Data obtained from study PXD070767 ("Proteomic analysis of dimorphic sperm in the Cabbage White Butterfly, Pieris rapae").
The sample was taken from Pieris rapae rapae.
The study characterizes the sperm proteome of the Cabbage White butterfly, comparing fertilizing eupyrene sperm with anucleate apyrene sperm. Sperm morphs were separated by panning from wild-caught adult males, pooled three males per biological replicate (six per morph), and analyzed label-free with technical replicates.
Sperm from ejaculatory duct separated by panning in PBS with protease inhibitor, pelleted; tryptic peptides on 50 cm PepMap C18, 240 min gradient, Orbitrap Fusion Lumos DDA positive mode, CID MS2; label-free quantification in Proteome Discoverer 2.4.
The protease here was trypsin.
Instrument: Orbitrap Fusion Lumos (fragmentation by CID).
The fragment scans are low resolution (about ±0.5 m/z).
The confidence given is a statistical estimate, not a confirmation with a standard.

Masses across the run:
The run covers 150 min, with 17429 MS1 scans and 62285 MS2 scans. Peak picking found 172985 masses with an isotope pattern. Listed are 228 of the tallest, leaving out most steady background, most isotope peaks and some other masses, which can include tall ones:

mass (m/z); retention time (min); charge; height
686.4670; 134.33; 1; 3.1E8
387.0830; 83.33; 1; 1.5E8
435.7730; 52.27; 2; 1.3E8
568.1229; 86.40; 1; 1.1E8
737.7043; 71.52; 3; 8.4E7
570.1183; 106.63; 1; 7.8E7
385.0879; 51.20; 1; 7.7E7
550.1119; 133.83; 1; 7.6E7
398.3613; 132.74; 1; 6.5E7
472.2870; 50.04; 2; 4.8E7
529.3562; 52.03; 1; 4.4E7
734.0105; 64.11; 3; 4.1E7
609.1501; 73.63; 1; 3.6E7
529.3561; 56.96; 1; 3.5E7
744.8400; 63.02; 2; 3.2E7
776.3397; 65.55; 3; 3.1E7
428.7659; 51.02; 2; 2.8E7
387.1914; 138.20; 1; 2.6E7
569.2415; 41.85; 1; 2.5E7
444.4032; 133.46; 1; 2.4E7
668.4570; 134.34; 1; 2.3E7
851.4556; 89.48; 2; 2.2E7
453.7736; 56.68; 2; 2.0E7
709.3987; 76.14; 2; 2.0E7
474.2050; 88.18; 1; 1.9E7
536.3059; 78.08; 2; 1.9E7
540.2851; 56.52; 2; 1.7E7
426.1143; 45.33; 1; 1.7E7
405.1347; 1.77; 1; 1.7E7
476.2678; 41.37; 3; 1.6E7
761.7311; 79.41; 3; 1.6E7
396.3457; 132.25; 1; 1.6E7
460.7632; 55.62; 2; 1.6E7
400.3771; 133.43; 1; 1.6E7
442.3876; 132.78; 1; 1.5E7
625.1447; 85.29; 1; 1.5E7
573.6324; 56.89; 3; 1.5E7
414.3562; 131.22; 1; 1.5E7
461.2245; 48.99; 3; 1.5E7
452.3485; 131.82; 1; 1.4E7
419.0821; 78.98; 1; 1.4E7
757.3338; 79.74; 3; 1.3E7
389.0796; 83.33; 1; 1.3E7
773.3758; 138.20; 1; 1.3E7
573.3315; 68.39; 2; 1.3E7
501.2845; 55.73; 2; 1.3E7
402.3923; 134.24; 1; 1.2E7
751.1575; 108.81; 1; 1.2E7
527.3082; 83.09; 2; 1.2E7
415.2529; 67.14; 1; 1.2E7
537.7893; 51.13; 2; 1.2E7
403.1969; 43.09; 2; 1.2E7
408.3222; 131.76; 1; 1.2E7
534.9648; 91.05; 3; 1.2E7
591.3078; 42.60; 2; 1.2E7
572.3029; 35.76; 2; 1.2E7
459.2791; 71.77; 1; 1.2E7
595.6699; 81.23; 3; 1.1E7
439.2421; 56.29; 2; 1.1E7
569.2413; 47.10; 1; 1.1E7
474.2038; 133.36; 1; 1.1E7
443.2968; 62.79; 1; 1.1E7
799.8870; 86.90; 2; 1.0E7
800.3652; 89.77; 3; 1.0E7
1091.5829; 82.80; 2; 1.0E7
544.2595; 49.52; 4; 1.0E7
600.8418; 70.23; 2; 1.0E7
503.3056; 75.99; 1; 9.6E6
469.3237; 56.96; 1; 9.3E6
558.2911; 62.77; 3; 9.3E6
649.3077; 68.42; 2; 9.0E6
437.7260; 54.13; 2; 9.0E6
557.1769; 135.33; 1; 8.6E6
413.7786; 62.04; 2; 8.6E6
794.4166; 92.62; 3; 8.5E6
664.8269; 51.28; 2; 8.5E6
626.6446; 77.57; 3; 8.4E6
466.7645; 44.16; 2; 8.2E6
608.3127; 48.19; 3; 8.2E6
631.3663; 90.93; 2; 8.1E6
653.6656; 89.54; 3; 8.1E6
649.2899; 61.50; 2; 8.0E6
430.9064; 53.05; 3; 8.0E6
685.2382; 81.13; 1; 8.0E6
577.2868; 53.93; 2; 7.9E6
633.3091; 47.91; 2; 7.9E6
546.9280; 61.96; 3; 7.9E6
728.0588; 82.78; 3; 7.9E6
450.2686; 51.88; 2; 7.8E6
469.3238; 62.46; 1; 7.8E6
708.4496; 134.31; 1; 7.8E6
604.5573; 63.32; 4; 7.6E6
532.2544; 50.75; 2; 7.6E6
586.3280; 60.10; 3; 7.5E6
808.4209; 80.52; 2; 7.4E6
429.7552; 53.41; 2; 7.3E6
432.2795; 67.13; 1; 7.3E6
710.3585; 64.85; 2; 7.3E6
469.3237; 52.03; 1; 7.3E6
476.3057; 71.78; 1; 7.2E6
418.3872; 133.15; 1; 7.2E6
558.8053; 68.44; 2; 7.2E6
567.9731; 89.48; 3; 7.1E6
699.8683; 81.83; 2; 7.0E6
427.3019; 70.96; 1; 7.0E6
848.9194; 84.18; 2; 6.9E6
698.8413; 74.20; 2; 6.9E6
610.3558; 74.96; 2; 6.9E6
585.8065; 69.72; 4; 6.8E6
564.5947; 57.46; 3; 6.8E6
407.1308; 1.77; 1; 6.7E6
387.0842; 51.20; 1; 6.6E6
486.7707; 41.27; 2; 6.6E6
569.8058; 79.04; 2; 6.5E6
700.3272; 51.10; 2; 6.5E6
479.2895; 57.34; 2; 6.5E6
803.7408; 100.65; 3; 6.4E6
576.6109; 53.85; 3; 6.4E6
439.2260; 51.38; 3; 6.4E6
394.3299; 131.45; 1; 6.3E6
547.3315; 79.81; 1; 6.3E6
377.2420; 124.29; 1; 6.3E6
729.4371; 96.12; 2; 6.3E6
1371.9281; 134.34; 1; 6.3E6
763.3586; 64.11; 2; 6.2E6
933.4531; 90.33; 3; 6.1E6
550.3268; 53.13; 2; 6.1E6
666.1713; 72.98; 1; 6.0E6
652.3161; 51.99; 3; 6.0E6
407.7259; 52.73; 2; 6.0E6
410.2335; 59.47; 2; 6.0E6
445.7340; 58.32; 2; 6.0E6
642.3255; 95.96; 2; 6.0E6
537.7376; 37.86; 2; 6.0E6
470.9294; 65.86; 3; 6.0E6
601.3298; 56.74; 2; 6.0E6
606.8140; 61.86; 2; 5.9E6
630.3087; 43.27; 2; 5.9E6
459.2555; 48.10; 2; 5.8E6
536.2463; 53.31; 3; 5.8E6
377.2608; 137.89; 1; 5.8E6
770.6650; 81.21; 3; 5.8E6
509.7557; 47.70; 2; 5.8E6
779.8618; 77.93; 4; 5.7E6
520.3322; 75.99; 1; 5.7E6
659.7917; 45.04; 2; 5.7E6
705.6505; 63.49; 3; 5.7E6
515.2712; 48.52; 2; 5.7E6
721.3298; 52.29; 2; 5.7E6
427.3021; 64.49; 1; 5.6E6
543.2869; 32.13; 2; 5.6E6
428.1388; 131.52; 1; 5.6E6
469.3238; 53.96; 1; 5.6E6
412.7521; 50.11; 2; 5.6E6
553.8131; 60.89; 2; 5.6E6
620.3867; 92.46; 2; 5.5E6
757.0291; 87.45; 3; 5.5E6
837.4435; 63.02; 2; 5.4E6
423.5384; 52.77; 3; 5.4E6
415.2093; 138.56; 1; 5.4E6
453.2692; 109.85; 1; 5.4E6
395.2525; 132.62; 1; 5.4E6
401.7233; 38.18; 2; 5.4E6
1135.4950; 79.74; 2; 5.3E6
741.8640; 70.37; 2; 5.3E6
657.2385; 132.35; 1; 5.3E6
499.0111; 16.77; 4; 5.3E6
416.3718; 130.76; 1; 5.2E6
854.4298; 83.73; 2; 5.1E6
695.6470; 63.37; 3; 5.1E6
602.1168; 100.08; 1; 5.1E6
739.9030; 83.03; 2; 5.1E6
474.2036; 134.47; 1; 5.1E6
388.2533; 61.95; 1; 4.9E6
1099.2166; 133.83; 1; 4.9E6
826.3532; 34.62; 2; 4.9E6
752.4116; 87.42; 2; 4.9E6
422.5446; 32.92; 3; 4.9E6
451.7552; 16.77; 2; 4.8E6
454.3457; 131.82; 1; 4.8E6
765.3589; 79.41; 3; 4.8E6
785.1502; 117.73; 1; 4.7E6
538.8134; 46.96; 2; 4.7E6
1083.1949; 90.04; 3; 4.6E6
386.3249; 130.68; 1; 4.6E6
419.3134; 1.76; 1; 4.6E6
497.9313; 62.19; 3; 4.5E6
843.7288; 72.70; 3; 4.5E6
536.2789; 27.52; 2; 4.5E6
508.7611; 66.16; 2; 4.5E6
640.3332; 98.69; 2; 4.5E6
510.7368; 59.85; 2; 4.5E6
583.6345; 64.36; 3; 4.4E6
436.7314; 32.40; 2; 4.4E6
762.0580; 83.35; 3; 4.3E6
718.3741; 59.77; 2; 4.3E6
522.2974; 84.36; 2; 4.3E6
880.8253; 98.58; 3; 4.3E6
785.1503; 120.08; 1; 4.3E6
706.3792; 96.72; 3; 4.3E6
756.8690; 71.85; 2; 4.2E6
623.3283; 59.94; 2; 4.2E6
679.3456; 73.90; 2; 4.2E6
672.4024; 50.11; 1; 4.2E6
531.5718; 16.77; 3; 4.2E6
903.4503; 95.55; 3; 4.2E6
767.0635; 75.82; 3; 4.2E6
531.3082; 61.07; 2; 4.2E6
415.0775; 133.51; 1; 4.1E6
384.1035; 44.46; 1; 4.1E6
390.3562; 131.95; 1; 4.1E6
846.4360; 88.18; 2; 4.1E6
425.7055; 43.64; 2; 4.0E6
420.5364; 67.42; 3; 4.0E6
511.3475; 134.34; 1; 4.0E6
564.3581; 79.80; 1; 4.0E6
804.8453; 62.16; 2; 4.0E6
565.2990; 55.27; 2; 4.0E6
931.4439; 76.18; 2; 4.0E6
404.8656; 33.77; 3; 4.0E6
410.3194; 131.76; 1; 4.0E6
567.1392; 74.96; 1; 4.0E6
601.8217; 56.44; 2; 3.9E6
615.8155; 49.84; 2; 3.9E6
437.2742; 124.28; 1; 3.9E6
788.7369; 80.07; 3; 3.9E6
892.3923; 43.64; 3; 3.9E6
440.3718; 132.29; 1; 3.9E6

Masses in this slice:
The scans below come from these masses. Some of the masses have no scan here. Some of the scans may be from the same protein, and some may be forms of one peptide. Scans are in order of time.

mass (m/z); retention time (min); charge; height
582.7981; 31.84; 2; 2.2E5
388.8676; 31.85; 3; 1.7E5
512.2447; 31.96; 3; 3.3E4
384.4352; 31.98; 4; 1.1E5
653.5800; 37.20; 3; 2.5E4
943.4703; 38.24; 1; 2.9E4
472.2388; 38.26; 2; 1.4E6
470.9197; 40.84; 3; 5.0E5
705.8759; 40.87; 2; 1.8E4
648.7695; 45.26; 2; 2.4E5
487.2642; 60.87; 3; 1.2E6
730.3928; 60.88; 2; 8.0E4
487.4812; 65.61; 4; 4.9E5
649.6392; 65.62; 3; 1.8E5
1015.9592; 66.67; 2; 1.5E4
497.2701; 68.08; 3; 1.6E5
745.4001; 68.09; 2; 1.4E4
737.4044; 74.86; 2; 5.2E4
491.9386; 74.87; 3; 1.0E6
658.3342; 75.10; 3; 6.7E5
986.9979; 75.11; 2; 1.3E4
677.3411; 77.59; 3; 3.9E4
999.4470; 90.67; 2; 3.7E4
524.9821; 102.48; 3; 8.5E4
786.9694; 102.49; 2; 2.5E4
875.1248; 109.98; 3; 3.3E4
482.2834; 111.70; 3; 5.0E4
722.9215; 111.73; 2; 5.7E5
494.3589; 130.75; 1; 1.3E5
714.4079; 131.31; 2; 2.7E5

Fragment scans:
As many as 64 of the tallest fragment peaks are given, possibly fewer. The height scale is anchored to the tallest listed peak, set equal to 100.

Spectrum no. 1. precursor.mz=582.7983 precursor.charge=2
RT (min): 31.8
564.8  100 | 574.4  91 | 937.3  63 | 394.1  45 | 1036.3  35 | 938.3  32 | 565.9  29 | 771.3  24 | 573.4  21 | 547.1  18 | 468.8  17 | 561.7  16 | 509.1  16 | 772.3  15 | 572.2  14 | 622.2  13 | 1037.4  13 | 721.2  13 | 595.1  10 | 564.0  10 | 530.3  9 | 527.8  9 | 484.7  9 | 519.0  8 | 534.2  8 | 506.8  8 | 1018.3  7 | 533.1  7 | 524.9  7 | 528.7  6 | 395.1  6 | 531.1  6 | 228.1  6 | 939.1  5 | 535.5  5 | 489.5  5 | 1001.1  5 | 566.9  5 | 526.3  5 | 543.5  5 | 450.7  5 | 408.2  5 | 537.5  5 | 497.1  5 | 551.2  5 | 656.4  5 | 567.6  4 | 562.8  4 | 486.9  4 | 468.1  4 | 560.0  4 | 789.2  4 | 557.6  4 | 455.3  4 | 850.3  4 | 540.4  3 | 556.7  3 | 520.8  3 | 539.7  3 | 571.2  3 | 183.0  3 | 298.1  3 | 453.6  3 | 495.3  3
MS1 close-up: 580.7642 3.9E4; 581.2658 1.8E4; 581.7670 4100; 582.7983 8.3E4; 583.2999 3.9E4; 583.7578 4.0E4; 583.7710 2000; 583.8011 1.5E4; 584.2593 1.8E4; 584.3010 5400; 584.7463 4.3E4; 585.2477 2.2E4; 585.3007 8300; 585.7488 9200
Peak assignments:
394.1	y3 +SC[Carbamidomethyl]K
509.1	y4 +D
622.2	y5 +I
721.2	y6 +V
850.3	y7 +E
937.3	y8 +S
1036.3	y9 +V
228.1	b2 +KV
656.4	b6
771.3	b7 +D
298.1	b3-NH3
526.3	b5-NH3
395.1	y3 13C
772.3	b7 13C
938.3	y8 13C
1037.4	y9 13C
Best match: KVSEVIDSC[Carbamidomethyl]K
Conf.: high
Other candidates: n/a
Protein: Metalloendopeptidase (PIBRA_LOCUS10090, A0A9P0TRS6, Pieris brassicae)

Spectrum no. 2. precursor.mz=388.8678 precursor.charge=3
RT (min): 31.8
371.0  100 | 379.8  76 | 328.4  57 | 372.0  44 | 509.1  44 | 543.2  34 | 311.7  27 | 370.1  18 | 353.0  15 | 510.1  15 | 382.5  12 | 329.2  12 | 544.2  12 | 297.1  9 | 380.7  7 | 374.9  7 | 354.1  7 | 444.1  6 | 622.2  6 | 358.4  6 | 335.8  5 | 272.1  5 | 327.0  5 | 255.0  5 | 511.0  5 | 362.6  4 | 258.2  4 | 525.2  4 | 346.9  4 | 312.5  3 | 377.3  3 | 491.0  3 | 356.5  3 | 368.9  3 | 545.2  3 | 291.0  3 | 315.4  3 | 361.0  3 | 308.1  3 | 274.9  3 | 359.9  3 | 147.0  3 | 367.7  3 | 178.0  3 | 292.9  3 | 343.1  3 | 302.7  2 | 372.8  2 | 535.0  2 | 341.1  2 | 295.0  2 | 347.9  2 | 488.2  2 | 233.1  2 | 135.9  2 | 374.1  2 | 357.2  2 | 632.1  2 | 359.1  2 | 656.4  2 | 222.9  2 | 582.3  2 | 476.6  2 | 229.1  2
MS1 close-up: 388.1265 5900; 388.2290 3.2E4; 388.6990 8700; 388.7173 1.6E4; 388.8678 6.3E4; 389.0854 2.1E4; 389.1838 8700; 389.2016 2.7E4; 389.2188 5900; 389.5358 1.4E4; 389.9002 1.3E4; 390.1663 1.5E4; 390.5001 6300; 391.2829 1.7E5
Peak assignments:
147.0	y1 +K
509.1	y4 +DSC[Carbamidomethyl]
622.2	y5 +I
311.7	y5++
444.1	b4
543.2	b5 +V
328.4	b6++ +I
297.1	b3-H2O
510.1	y4 13C
544.2	b5 13C
Best match: KVSEVIDSC[Carbamidomethyl]K
Conf.: fairly high
Other candidates: n/a
Protein: Metalloendopeptidase (PIBRA_LOCUS10090, A0A9P0TRS6, Pieris brassicae)

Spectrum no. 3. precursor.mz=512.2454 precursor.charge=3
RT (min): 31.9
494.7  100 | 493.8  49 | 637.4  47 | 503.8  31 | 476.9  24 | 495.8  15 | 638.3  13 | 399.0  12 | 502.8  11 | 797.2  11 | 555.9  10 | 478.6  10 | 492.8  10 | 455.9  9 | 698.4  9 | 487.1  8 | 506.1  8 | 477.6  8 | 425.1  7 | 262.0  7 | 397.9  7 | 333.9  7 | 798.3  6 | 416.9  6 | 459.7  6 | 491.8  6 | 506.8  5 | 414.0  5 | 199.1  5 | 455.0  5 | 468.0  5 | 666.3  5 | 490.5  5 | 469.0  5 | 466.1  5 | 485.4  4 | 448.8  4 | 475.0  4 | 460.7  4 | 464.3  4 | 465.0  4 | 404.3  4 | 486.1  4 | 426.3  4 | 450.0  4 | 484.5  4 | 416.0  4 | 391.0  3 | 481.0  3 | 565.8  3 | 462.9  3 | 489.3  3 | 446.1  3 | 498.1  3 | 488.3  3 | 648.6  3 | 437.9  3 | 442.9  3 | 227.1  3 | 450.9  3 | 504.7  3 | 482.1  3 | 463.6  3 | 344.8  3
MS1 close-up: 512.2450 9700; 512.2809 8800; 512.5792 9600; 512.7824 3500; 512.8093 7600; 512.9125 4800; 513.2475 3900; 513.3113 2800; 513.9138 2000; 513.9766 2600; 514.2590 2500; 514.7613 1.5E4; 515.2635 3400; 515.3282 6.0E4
Peak assignments:
555.9	y10++
478.6	y12+++ +C[Carbamidomethyl]Y
425.1	b3 +TC[Carbamidomethyl]Y
637.4	y11++ or b11++
Best match: TC[Carbamidomethyl]YVC[Carbamidomethyl]GKPGHISR
Conf.: fairly high
Other candidates: n/a
Protein: CCHC-type domain-containing protein (PIBRA_LOCUS5824, A0A9P0XBJ5, Pieris brassicae)

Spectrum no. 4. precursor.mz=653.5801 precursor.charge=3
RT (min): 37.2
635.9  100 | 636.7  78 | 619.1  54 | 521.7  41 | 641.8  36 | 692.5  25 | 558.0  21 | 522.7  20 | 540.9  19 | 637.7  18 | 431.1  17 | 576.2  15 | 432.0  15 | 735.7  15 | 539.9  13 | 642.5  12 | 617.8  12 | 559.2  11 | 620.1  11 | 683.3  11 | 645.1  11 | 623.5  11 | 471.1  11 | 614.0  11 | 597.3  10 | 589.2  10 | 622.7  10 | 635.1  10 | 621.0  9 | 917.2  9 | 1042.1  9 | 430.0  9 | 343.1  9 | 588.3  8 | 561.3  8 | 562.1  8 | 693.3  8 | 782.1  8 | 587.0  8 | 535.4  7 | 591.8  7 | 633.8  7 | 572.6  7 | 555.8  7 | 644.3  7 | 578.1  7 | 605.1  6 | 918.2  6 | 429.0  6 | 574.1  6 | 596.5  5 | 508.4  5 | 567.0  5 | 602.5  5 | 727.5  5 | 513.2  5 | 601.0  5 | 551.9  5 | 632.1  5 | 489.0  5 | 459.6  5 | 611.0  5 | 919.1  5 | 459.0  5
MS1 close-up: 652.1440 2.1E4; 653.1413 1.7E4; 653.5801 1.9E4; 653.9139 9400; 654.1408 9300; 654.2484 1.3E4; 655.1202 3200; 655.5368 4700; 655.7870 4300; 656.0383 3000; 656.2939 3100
Peak assignments:
521.7	y8++
692.5	y11++ +PDE
735.7	y12++ +S
489.0	b4
576.2	b5 +S
917.2	b8 +PDE
343.1	b3-H2O
471.1	b4-H2O
918.2	b8 13C
Best match: EC[Carbamidomethyl]AQSPDEPSC[Carbamidomethyl]YNC[Carbamidomethyl]NK
Conf.: fairly high
Other candidates: n/a
Protein: CCHC-type domain-containing protein (PIBRA_LOCUS5824, A0A9P0XBJ5, Pieris brassicae)

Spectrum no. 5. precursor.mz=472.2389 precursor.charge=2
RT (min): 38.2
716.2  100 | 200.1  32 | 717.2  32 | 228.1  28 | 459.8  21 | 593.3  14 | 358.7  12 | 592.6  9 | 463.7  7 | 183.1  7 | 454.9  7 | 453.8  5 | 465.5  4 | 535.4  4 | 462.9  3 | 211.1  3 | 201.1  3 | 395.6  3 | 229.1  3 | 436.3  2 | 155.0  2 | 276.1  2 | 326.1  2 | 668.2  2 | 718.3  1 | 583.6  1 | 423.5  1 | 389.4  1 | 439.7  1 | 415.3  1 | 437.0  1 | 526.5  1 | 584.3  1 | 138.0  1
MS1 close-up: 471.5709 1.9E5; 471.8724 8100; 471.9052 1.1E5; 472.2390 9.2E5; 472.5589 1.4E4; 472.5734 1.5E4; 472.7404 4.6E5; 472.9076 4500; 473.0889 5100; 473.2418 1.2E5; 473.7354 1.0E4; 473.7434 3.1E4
Peak assignments:
716.2	y6
358.7	y6++
228.1	b2 +NL
211.1	b2-NH3
535.4	b5-H2O
200.1	a2
717.2	y6 13C
Best match: NLPVEDEK
Conf.: fairly high
Other candidates: n/a
Protein: Uncharacterized protein (PIBRA_LOCUS4234, A0A9P0T8T5, Pieris brassicae)

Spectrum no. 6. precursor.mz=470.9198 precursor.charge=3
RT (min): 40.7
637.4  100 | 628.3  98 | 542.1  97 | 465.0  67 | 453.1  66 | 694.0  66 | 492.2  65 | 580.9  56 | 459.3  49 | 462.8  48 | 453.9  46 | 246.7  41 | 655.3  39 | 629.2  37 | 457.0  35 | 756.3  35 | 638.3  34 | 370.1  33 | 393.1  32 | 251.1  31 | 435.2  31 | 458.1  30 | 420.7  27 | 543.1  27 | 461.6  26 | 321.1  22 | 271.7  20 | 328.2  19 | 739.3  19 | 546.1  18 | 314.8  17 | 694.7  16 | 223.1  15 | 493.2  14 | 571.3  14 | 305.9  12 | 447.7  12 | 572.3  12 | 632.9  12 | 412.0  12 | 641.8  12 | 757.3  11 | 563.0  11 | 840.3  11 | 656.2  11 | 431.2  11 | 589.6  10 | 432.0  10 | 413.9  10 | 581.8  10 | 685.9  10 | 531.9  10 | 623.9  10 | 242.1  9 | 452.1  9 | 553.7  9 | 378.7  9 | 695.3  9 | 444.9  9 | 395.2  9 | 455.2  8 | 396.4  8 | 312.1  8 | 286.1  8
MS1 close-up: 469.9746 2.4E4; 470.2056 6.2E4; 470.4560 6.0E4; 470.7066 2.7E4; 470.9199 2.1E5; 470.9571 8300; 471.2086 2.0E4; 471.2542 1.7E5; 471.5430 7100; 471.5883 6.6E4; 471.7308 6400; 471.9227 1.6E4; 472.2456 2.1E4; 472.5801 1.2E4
Peak assignments:
321.1	y3 +SSK
458.1	y4 +H
571.3	y5 +L
286.1	y5++
628.3	y6 +G
314.8	y6++
756.3	y7 +Q
378.7	y7++
435.2	y8++ +I
580.9	y10++ +YQ
637.4	y11++ +L
251.1	b2 +HL
542.1	b4 +YQ
271.7	b4++
655.3	b5 +I
328.2	b5++
840.3	b7 +QG
420.7	b7++
632.9	b11++
623.9	b11-H2O++
223.1	a2
465.0	p-H2O+++
543.1	b4 13C
629.2	y6 13C
656.2	b5 13C
757.3	y7 13C
Best match: HLYQIQGLHSSK
Conf.: high
Other candidates: n/a
Protein: Metalloendopeptidase (PIBRA_LOCUS10090, A0A9P0TRS6, Pieris brassicae)

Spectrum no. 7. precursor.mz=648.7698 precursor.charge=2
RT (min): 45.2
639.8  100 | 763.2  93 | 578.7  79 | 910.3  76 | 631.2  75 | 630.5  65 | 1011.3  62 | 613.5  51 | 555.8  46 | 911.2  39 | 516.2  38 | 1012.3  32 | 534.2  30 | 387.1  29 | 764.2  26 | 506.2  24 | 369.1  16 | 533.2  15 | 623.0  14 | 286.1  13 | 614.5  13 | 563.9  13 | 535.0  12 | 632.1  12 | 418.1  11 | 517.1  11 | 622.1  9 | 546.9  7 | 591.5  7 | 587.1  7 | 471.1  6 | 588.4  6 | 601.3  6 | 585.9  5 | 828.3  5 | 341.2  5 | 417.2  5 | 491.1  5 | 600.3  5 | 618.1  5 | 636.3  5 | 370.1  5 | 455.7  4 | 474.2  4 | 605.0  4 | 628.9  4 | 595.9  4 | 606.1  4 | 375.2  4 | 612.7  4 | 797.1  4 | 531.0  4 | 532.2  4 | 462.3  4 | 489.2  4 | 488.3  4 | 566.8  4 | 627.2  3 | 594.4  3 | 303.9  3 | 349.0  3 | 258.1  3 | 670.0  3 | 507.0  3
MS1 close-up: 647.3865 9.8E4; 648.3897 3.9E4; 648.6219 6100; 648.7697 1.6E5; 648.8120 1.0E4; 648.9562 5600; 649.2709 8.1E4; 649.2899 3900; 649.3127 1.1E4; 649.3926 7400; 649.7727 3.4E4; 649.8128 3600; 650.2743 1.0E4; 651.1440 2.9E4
Peak assignments:
418.1	y3 +NER
533.2	y4 +D
763.2	y6 +DD
910.3	y7 +F
455.7	y7++
1011.3	y8 +T
555.8	y9++ +V
613.5	y10++ +D
286.1	b3 +ADV
387.1	b4 +T
534.2	b5 +F
369.1	b4-H2O
258.1	a3
506.2	y8++ or a5
516.2	b5-H2O or y4-NH3
631.2	b6-H2O or y5-NH3
639.8	p-H2O++
535.0	b5 13C
911.2	y7 13C
1012.3	y8 13C
Best match: ADVTFDDDNER
Conf.: high
Other candidates: n/a
Protein: Uncharacterized protein (PIBRA_LOCUS4234, A0A9P0T8T5, Pieris brassicae)

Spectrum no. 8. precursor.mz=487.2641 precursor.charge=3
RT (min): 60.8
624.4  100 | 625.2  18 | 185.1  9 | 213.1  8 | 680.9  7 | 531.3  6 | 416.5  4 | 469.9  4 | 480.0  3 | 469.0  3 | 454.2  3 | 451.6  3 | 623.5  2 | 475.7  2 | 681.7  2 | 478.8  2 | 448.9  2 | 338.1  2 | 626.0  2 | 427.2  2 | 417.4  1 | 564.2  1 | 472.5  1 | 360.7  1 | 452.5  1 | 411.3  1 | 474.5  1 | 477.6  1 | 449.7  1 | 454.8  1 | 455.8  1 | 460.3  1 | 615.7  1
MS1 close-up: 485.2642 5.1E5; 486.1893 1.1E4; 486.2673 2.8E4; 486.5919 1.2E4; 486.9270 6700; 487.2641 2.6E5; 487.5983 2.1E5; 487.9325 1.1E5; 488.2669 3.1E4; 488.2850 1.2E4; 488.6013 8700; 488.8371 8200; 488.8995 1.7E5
Peak assignments:
531.3	y8++
624.4	y9++ +W
680.9	y10++ +L
213.1	b2 +VL
185.1	a2
Best match: VLWNNIRPEYR
Conf.: high
Other candidates: n/a
Protein: a variant or close relative of Metalloendopeptidase (PIBRA_LOCUS10090, A0A9P0TRS6, Pieris brassicae)

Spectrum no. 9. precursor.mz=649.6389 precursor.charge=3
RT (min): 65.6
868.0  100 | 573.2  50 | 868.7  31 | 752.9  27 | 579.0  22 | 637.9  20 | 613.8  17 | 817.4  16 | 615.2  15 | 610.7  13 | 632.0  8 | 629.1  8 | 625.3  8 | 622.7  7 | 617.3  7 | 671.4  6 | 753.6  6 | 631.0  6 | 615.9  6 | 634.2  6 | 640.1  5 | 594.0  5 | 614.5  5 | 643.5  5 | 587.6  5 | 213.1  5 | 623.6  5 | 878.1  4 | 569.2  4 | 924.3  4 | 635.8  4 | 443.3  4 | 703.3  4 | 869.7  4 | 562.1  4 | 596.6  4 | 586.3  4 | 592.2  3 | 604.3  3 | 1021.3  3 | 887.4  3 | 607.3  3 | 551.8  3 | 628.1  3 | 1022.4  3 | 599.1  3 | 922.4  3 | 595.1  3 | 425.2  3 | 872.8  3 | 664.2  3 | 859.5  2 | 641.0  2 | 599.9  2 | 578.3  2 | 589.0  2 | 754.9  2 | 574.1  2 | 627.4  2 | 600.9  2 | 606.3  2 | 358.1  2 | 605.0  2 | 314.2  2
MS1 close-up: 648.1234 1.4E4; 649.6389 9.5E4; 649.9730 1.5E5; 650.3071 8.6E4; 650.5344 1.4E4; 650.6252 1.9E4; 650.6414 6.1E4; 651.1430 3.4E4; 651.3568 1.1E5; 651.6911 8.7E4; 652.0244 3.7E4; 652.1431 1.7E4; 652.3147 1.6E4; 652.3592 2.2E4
Peak assignments:
613.8	y10++
671.4	y11++ +D
752.9	y12++ +Y
817.4	y13++ +E
868.0	y14++ +T
579.0	y14+++
213.1	b2 +VL
314.2	b3 +T
443.3	b4 +E
606.3	b5 +Y
573.2	y14-H2O+++
703.3	b6-H2O
Best match: VLTEYDPTSVMHFHDR
Conf.: fairly high
Other candidates: n/a
Protein: Metalloendopeptidase (PIBRA_LOCUS10090, A0A9P0TRS6, Pieris brassicae)

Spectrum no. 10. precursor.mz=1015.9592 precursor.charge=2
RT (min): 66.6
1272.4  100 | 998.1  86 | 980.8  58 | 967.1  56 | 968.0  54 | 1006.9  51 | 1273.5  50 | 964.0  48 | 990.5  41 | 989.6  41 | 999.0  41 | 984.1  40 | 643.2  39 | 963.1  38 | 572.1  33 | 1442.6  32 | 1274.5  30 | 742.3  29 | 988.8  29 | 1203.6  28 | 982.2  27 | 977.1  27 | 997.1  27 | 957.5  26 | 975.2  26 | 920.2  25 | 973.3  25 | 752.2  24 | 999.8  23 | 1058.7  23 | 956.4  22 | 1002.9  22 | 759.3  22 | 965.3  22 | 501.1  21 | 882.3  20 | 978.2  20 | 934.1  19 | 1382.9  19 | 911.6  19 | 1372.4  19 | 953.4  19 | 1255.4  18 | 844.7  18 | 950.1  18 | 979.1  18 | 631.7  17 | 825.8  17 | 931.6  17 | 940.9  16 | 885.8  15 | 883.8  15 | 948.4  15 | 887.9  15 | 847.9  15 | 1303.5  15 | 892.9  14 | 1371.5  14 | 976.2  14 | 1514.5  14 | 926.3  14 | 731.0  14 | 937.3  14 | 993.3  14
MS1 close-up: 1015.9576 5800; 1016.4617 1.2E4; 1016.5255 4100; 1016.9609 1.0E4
Peak assignments:
752.2	y6
1272.4	y11
1371.5	y12 +V
1442.6	y13 +A
759.3	b7
882.3	y7-NH3
501.1	b4-NH3
643.2	b6-NH3
742.3	b7-NH3
1006.9	p-H2O++
1273.5	y11 13C
Best match: QNFQAAVGSDNFDTEM[Oxidation]LK
Conf.: low
Other candidates: n/a
Protein: Uncharacterized protein (PIBRA_LOCUS5245, A0A9P0TDL4, Pieris brassicae), if the peptide is right

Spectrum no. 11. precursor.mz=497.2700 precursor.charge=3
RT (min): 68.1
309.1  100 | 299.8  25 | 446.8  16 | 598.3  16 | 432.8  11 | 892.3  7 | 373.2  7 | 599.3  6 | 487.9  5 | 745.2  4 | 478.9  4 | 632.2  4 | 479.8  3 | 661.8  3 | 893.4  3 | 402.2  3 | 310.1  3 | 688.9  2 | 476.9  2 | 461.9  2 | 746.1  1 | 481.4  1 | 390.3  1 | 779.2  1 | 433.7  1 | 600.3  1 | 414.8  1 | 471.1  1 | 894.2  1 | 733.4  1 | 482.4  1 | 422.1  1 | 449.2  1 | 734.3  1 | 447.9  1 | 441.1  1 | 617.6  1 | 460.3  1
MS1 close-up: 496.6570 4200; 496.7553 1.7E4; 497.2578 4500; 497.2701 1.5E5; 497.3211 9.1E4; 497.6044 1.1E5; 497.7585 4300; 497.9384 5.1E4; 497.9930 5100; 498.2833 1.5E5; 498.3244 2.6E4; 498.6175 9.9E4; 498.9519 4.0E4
Peak assignments:
402.2	y3 +NLR
598.3	y5 +PV
299.8	y5++
632.2	y10++
745.2	b6
892.3	b7 +F
446.8	b7++
599.3	y5 13C
746.1	b6 13C
893.4	b7 13C
Best match: ILM[Oxidation]HYAFPVNLR
Conf.: fairly high
Other candidates: n/a
Protein: Uncharacterized protein (PIBRA_LOCUS4234, A0A9P0T8T5, Pieris brassicae)

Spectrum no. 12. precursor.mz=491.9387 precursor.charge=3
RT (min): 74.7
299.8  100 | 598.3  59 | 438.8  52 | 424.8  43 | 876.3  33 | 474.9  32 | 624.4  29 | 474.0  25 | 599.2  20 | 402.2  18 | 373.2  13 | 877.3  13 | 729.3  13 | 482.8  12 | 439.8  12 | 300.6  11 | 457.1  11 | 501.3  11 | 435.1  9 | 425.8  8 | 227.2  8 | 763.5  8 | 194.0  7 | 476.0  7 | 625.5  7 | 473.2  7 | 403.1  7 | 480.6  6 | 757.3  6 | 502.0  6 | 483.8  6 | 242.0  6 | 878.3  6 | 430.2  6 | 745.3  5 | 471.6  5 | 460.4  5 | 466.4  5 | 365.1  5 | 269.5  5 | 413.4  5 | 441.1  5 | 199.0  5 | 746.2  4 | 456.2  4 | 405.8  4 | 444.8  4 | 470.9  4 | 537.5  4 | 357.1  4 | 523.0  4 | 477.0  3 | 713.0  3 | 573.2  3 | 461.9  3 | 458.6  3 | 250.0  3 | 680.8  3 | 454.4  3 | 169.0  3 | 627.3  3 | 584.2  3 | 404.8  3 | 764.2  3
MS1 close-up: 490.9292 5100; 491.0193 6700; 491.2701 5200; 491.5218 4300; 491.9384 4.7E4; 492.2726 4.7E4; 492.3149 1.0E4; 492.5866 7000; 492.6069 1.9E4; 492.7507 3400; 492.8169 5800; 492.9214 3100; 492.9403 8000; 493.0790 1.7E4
Against scan 11, this peptide measures about 15.99 Da lighter. Recurring here: scan 11's y3, y5 and y5++. Moved by the same mass, divided by the ion's charge: scan 11's b6 to 729.3, b7 to 876.3, b7++ to 438.8, y10++ to 624.4.
Peak assignments:
402.2	y3 +NLR
501.3	y4 +V
598.3	y5 +P
299.8	y5++
745.3	y6 +F
373.2	y6++
624.4	y10++
680.8	y11++ +L
227.2	b2 +IL
729.3	b6
876.3	b7 +F
438.8	b7++
599.2	y5 13C
877.3	b7 13C
Best match: ILMHYAFPVNLR
Conf.: high
Other candidates: n/a
Protein: Uncharacterized protein (PIBRA_LOCUS4234, A0A9P0T8T5, Pieris brassicae)

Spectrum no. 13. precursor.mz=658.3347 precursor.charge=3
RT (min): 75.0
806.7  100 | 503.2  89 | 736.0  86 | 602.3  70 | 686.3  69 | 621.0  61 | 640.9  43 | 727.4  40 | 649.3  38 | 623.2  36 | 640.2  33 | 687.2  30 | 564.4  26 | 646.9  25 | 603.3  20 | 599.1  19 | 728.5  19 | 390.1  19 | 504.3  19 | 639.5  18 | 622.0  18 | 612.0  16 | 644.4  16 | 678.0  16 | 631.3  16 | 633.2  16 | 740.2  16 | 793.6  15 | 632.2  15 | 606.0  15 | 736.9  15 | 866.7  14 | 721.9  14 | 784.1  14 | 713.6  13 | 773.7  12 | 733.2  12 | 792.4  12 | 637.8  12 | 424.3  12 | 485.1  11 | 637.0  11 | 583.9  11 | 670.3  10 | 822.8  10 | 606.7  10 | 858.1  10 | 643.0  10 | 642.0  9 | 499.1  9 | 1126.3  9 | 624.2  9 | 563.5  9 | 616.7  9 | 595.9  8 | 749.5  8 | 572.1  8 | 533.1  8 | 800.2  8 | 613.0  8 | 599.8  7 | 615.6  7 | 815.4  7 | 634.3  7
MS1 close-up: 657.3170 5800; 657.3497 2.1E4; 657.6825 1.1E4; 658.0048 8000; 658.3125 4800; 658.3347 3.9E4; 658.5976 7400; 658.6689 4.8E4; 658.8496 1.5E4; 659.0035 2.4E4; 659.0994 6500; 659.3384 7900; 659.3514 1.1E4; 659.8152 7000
Peak assignments:
390.1	y3 +NTR
503.2	y4 +L
602.3	y5 +V
733.2	y6 +M
424.3	y7++ +N
866.7	y14++
499.1	b8++
1126.3	b9 +E
621.0	b10++ +N
686.3	b11++ +M
736.0	b12++ +V
792.4	b13++ +L
504.3	y4 13C
603.3	y5 13C
Best match: IQYLHNDLENMVLNTR
Conf.: high
Other candidates: n/a
Protein: Uncharacterized protein (PIBRA_LOCUS5245, A0A9P0TDL4, Pieris brassicae)

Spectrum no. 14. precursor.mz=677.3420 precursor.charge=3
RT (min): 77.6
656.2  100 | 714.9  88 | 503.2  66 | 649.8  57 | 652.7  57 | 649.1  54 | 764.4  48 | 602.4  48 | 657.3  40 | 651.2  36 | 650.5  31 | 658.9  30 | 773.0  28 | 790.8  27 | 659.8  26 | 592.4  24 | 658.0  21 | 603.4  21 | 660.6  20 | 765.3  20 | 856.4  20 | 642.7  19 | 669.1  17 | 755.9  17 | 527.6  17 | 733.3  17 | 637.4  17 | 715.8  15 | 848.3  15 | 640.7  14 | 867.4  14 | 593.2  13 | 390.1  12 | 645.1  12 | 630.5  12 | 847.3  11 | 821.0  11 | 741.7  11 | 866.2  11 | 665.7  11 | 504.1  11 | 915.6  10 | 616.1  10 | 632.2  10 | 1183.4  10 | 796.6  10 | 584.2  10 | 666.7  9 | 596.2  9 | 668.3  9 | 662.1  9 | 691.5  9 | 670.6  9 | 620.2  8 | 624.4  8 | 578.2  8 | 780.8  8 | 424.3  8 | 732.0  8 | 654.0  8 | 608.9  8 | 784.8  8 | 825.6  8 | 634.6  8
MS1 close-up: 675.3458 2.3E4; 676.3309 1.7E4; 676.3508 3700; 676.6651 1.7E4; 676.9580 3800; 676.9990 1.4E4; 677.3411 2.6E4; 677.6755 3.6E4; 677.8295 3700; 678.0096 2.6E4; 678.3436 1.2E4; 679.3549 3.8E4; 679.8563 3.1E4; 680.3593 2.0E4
Relative to scan 13, this peptide measures about 57.02 Da heavier. The peaks in common include that scan's y3, y4, y5, y6 and y7++. Shifted by that mass, divided by the ion's charge: that scan's b9 to 1183.4, b10++ to 649.8, b11++ to 714.9, b12++ to 764.4, b13++ to 821.0.
Peak assignments:
390.1	y3 +NTR
503.2	y4 +L
602.4	y5 +V
733.3	y6 +M
847.3	y7 +N
424.3	y7++
784.8	y13++
578.2	y14+++ +Y
1183.4	b9
592.4	b9++
649.8	b10++ +N
714.9	b11++ +M
764.4	b12++ +V
821.0	b13++ +L
504.1	y4 13C
603.4	y5 13C
Best match: [Carbamidomethyl]-IQYLHNDLENMVLNTR
Conf.: medium
Other candidates: n/a
Protein: Uncharacterized protein (PIBRA_LOCUS5245, A0A9P0TDL4, Pieris brassicae), if the peptide is right

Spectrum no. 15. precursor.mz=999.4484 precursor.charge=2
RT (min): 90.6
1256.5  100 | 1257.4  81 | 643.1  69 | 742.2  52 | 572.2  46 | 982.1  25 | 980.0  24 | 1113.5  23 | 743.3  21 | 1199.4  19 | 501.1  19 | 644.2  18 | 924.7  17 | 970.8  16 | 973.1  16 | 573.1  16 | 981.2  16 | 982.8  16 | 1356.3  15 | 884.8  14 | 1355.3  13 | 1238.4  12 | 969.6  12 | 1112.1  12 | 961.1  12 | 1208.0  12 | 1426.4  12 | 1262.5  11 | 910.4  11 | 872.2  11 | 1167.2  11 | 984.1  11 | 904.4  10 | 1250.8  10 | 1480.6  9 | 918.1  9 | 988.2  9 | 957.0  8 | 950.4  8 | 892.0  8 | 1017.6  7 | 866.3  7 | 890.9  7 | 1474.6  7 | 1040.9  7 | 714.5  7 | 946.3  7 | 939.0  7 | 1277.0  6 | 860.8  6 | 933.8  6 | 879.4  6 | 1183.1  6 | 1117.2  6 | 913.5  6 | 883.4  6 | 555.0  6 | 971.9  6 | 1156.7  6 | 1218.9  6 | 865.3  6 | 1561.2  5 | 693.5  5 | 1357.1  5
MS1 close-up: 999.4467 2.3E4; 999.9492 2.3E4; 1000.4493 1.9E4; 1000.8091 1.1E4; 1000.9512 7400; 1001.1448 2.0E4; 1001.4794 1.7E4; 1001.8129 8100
Peak assignments:
883.4	y7
1199.4	y10 +SDN
1256.5	y11 +G
1426.4	y13 +AV
501.1	b4
572.2	b5 +A
643.1	b6 +A
742.2	b7 +V
1262.5	b12
865.3	y7-H2O
866.3	y7-NH3
1238.4	y11-H2O
1480.6	y14-NH3
555.0	b5-NH3
573.1	b5 13C
644.2	b6 13C
743.3	b7 13C
1257.4	y11 13C
Best match: [Gln->pyro-Glu]-QNFQAAVGSDNFDTEMLK
Conf.: fairly high
Other candidates: n/a
Protein: Uncharacterized protein (PIBRA_LOCUS5245, A0A9P0TDL4, Pieris brassicae)

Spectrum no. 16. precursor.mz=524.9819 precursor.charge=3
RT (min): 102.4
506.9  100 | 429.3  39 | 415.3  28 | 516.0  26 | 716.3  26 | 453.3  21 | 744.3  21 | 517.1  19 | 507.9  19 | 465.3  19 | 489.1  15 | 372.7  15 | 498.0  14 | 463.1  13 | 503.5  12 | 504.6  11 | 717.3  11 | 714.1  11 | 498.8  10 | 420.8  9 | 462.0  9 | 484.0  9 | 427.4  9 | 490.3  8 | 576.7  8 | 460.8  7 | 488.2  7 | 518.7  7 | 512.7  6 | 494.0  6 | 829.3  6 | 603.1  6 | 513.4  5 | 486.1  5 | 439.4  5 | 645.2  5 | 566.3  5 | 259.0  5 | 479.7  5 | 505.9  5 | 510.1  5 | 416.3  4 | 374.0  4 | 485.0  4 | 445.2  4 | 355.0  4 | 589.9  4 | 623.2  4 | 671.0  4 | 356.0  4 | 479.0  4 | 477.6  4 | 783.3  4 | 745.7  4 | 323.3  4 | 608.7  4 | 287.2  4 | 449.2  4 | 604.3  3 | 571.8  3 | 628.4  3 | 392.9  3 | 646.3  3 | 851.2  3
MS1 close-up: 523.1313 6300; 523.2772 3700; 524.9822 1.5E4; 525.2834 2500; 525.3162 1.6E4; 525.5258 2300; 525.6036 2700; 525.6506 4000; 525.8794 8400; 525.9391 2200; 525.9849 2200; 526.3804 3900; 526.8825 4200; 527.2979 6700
Peak assignments:
488.2	y4
603.1	y5 +D
716.3	y6 +L
829.3	y7 +L
415.3	y7++
465.3	y8++ +V
645.2	b5
744.3	b6 +V
372.7	b6++
429.3	b7++ +L
714.1	b12++ or y12-H2O++
717.3	y6 13C
Best match: KQIFQVLLDDILK
Conf.: high
Other candidates: n/a
Protein: Uncharacterized protein (PIBRA_LOCUS4234, A0A9P0T8T5, Pieris brassicae)

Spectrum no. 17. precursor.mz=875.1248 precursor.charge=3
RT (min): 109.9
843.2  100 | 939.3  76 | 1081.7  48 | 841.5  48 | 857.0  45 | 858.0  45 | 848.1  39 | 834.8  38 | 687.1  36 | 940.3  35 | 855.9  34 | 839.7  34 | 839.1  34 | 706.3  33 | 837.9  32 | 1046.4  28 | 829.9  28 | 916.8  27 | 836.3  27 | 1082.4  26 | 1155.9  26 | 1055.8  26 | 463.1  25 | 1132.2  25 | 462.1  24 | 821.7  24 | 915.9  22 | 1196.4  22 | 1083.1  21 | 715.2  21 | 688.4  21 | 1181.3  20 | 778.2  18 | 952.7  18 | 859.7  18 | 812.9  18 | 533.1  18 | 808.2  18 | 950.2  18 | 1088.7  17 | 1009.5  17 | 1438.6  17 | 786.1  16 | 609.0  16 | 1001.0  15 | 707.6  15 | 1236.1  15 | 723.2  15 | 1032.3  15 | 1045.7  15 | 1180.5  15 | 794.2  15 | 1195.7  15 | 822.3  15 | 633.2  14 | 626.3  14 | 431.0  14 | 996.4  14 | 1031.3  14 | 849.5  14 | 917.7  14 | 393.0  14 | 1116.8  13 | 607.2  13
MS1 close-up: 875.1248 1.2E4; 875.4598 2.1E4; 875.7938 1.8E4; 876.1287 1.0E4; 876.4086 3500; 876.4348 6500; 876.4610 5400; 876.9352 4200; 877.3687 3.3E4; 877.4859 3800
Peak assignments:
462.1	y4
533.1	y5 +A
939.3	y8 +FC[Carbamidomethyl]V
1180.5	y10 +QL
626.3	y11++ +A
821.7	y14++ +YQV
1155.9	y20++
687.1	b12++
843.2	b15++ +AQL
916.8	b16++ +F
996.4	b17++ +C[Carbamidomethyl]
1046.4	b18++ +V
1081.7	b19++ +A
1195.7	b21++ +EV
940.3	y8 13C
Best match: VTLPLTVEEYQVAQLFC[Carbamidomethyl]VAEVSK
Conf.: fairly high
Other candidates: n/a
Protein: Phosphatidylinositol transfer protein N-terminal domain-containing protein (PIBRA_LOCUS10110, A0A9P0TPV7, Pieris brassicae)

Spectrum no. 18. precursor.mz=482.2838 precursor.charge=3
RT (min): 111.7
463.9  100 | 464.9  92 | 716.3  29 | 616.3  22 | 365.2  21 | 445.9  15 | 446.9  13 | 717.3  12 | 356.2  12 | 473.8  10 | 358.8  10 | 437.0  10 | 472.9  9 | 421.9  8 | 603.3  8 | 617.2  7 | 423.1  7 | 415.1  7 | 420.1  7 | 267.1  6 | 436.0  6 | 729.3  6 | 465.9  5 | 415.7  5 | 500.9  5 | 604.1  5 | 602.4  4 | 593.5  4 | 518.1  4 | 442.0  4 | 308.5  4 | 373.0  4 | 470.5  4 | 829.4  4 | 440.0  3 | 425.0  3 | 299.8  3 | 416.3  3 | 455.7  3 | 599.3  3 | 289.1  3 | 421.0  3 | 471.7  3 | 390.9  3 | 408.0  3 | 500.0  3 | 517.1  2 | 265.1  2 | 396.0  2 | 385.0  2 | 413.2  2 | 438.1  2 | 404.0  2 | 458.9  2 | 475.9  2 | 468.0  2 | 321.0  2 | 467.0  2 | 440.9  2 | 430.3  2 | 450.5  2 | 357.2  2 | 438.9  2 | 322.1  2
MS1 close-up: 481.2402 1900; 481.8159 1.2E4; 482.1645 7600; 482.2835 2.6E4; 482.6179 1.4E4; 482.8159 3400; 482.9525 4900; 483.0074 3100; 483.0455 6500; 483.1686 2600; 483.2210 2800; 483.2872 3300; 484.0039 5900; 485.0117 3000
Against scan 16, the neutral mass is about 128.09 Da lighter. Recurring here: that scan's y5, y6 and y7. Moved by the same mass, divided by the ion's charge: scan 16's b5 to 517.1 (b4 here), b6 to 616.3 (b5 here), b7++ to 365.2 (b6++ here).
Peak assignments:
603.3	y5
716.3	y6 +L
358.8	y6++
829.4	y7 +L
517.1	b4
616.3	b5 +V
729.3	b6 +L
365.2	b6++
421.9	b7++ +L
356.2	y3-NH3 or b6-H2O++
617.2	b5 13C
717.3	y6 13C
Best match: QIFQVLLDDILK
Conf.: high
Other candidates: n/a
Protein: Uncharacterized protein (PIBRA_LOCUS4234, A0A9P0T8T5, Pieris brassicae)

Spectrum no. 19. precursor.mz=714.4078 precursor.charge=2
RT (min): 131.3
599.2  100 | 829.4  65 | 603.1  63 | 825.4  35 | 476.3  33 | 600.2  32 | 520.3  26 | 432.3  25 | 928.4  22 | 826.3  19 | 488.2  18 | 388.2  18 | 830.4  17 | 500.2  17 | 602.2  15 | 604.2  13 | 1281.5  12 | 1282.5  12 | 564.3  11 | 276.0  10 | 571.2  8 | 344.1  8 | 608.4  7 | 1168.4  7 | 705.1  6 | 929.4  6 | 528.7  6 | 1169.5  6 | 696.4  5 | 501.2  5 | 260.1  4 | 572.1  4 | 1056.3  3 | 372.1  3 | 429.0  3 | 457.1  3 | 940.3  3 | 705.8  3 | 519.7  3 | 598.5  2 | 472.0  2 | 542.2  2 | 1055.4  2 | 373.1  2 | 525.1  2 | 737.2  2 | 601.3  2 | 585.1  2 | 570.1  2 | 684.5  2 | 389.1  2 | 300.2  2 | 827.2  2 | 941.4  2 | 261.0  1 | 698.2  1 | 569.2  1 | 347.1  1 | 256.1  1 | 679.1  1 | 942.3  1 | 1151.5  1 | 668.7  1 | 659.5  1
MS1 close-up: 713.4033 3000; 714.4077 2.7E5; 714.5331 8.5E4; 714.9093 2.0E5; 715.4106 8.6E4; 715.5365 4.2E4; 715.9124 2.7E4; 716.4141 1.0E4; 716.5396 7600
Relative to scan 18, this peptide measures about 17.03 Da lighter. Shared peaks include scan 18's y5 and y7. Shifted by that mass: that scan's b4 to 500.2, b5 to 599.2.
Peak assignments:
260.1	y2 +LK
373.1	y3 +I
488.2	y4 +D
603.1	y5 +D
829.4	y7 +LL
928.4	y8 +V
528.7	y9++ +Q
602.2	y10++ +F
372.1	b3 +[Gln->pyro-Glu]-QIF
500.2	b4 +Q
599.2	b5 +V
825.4	b7 +LL
940.3	b8 +D
1055.4	b9 +D
1168.4	b10 +I
1281.5	b11 +L
519.7	y9-H2O++
1151.5	b10-NH3
344.1	a3
472.0	a4
571.2	a5
501.2	b4 13C
600.2	b5 13C
604.2	y5 13C
826.3	b7 13C
830.4	y7 13C
929.4	y8 13C
941.4	b8 13C
1169.5	b10 13C
1282.5	b11 13C
Best match: [Gln->pyro-Glu]-QIFQVLLDDILK
Conf.: high
Other candidates: n/a
Protein: Uncharacterized protein (PIBRA_LOCUS4234, A0A9P0T8T5, Pieris brassicae)

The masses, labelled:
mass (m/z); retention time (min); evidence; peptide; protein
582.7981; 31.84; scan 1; KVSEVIDSC[Carbamidomethyl]K; Metalloendopeptidase (A0A9P0TRS6)
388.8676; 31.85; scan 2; KVSEVIDSC[Carbamidomethyl]K; Metalloendopeptidase (A0A9P0TRS6)
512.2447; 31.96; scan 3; TC[Carbamidomethyl]YVC[Carbamidomethyl]GKPGHISR; CCHC-type domain-containing protein (A0A9P0XBJ5)
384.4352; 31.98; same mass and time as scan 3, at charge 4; TC[Carbamidomethyl]YVC[Carbamidomethyl]GKPGHISR; CCHC-type domain-containing protein (A0A9P0XBJ5)
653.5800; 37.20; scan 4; EC[Carbamidomethyl]AQSPDEPSC[Carbamidomethyl]YNC[Carbamidomethyl]NK; CCHC-type domain-containing protein (A0A9P0XBJ5)
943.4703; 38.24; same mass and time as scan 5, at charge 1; NLPVEDEK; Uncharacterized protein (A0A9P0T8T5)
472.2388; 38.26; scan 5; NLPVEDEK; Uncharacterized protein (A0A9P0T8T5)
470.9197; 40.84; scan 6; HLYQIQGLHSSK; Metalloendopeptidase (A0A9P0TRS6)
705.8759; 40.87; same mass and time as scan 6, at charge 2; HLYQIQGLHSSK; Metalloendopeptidase (A0A9P0TRS6)
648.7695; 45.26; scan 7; ADVTFDDDNER; Uncharacterized protein (A0A9P0T8T5)
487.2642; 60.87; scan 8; VLWNNIRPEYR; a variant or close relative of Metalloendopeptidase (A0A9P0TRS6)
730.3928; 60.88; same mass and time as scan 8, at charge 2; VLWNNIRPEYR; a variant or close relative of Metalloendopeptidase (A0A9P0TRS6)
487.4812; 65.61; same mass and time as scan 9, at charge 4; VLTEYDPTSVMHFHDR; Metalloendopeptidase (A0A9P0TRS6)
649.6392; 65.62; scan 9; VLTEYDPTSVMHFHDR; Metalloendopeptidase (A0A9P0TRS6)
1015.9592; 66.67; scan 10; QNFQAAVGSDNFDTEM[Oxidation]LK (uncertain); Uncharacterized protein (A0A9P0TDL4), if the peptide is right
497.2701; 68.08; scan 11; ILM[Oxidation]HYAFPVNLR; Uncharacterized protein (A0A9P0T8T5)
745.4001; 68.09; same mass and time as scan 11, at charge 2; ILM[Oxidation]HYAFPVNLR; Uncharacterized protein (A0A9P0T8T5)
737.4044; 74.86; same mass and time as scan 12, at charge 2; ILMHYAFPVNLR; Uncharacterized protein (A0A9P0T8T5)
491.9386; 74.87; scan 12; ILMHYAFPVNLR; Uncharacterized protein (A0A9P0T8T5)
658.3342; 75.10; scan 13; IQYLHNDLENMVLNTR; Uncharacterized protein (A0A9P0TDL4)
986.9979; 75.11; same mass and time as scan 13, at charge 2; IQYLHNDLENMVLNTR; Uncharacterized protein (A0A9P0TDL4)
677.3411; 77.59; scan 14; [Carbamidomethyl]-IQYLHNDLENMVLNTR (uncertain); Uncharacterized protein (A0A9P0TDL4), if the peptide is right
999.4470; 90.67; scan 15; [Gln->pyro-Glu]-QNFQAAVGSDNFDTEMLK; Uncharacterized protein (A0A9P0TDL4)
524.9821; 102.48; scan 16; KQIFQVLLDDILK; Uncharacterized protein (A0A9P0T8T5)
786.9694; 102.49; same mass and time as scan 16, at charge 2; KQIFQVLLDDILK; Uncharacterized protein (A0A9P0T8T5)
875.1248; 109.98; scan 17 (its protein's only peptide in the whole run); VTLPLTVEEYQVAQLFC[Carbamidomethyl]VAEVSK; Phosphatidylinositol transfer protein N-terminal domain-containing protein (A0A9P0TPV7) (rests on one peptide)
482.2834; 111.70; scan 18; QIFQVLLDDILK; Uncharacterized protein (A0A9P0T8T5)
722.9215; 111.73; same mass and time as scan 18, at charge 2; QIFQVLLDDILK; Uncharacterized protein (A0A9P0T8T5)
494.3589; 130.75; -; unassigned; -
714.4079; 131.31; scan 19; [Gln->pyro-Glu]-QIFQVLLDDILK; Uncharacterized protein (A0A9P0T8T5)

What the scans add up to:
- Scans 1, 2, 6, 8 and 9: 4 peptides of Metalloendopeptidase (PIBRA_LOCUS10090, A0A9P0TRS6, Pieris brassicae) or of its close relatives.
- Scans 3 and 4: 2 peptides of CCHC-type domain-containing protein (PIBRA_LOCUS5824, A0A9P0XBJ5, Pieris brassicae). These scans cover residues 71-86 and 125-137 of its 145 residues.
- Scans 5, 7, 11, 12, 16, 18 and 19: 5 peptides of Uncharacterized protein (PIBRA_LOCUS4234, A0A9P0T8T5, Pieris brassicae). These scans cover residues 7-17, 139-158 and 383-395 of its 491 residues.
- Scans 13 and 15: 2 peptides of Uncharacterized protein (PIBRA_LOCUS5245, A0A9P0TDL4, Pieris brassicae). These scans cover residues 86-103 and 160-175 of its 232 residues. Scans 10 and 14 may belong here too.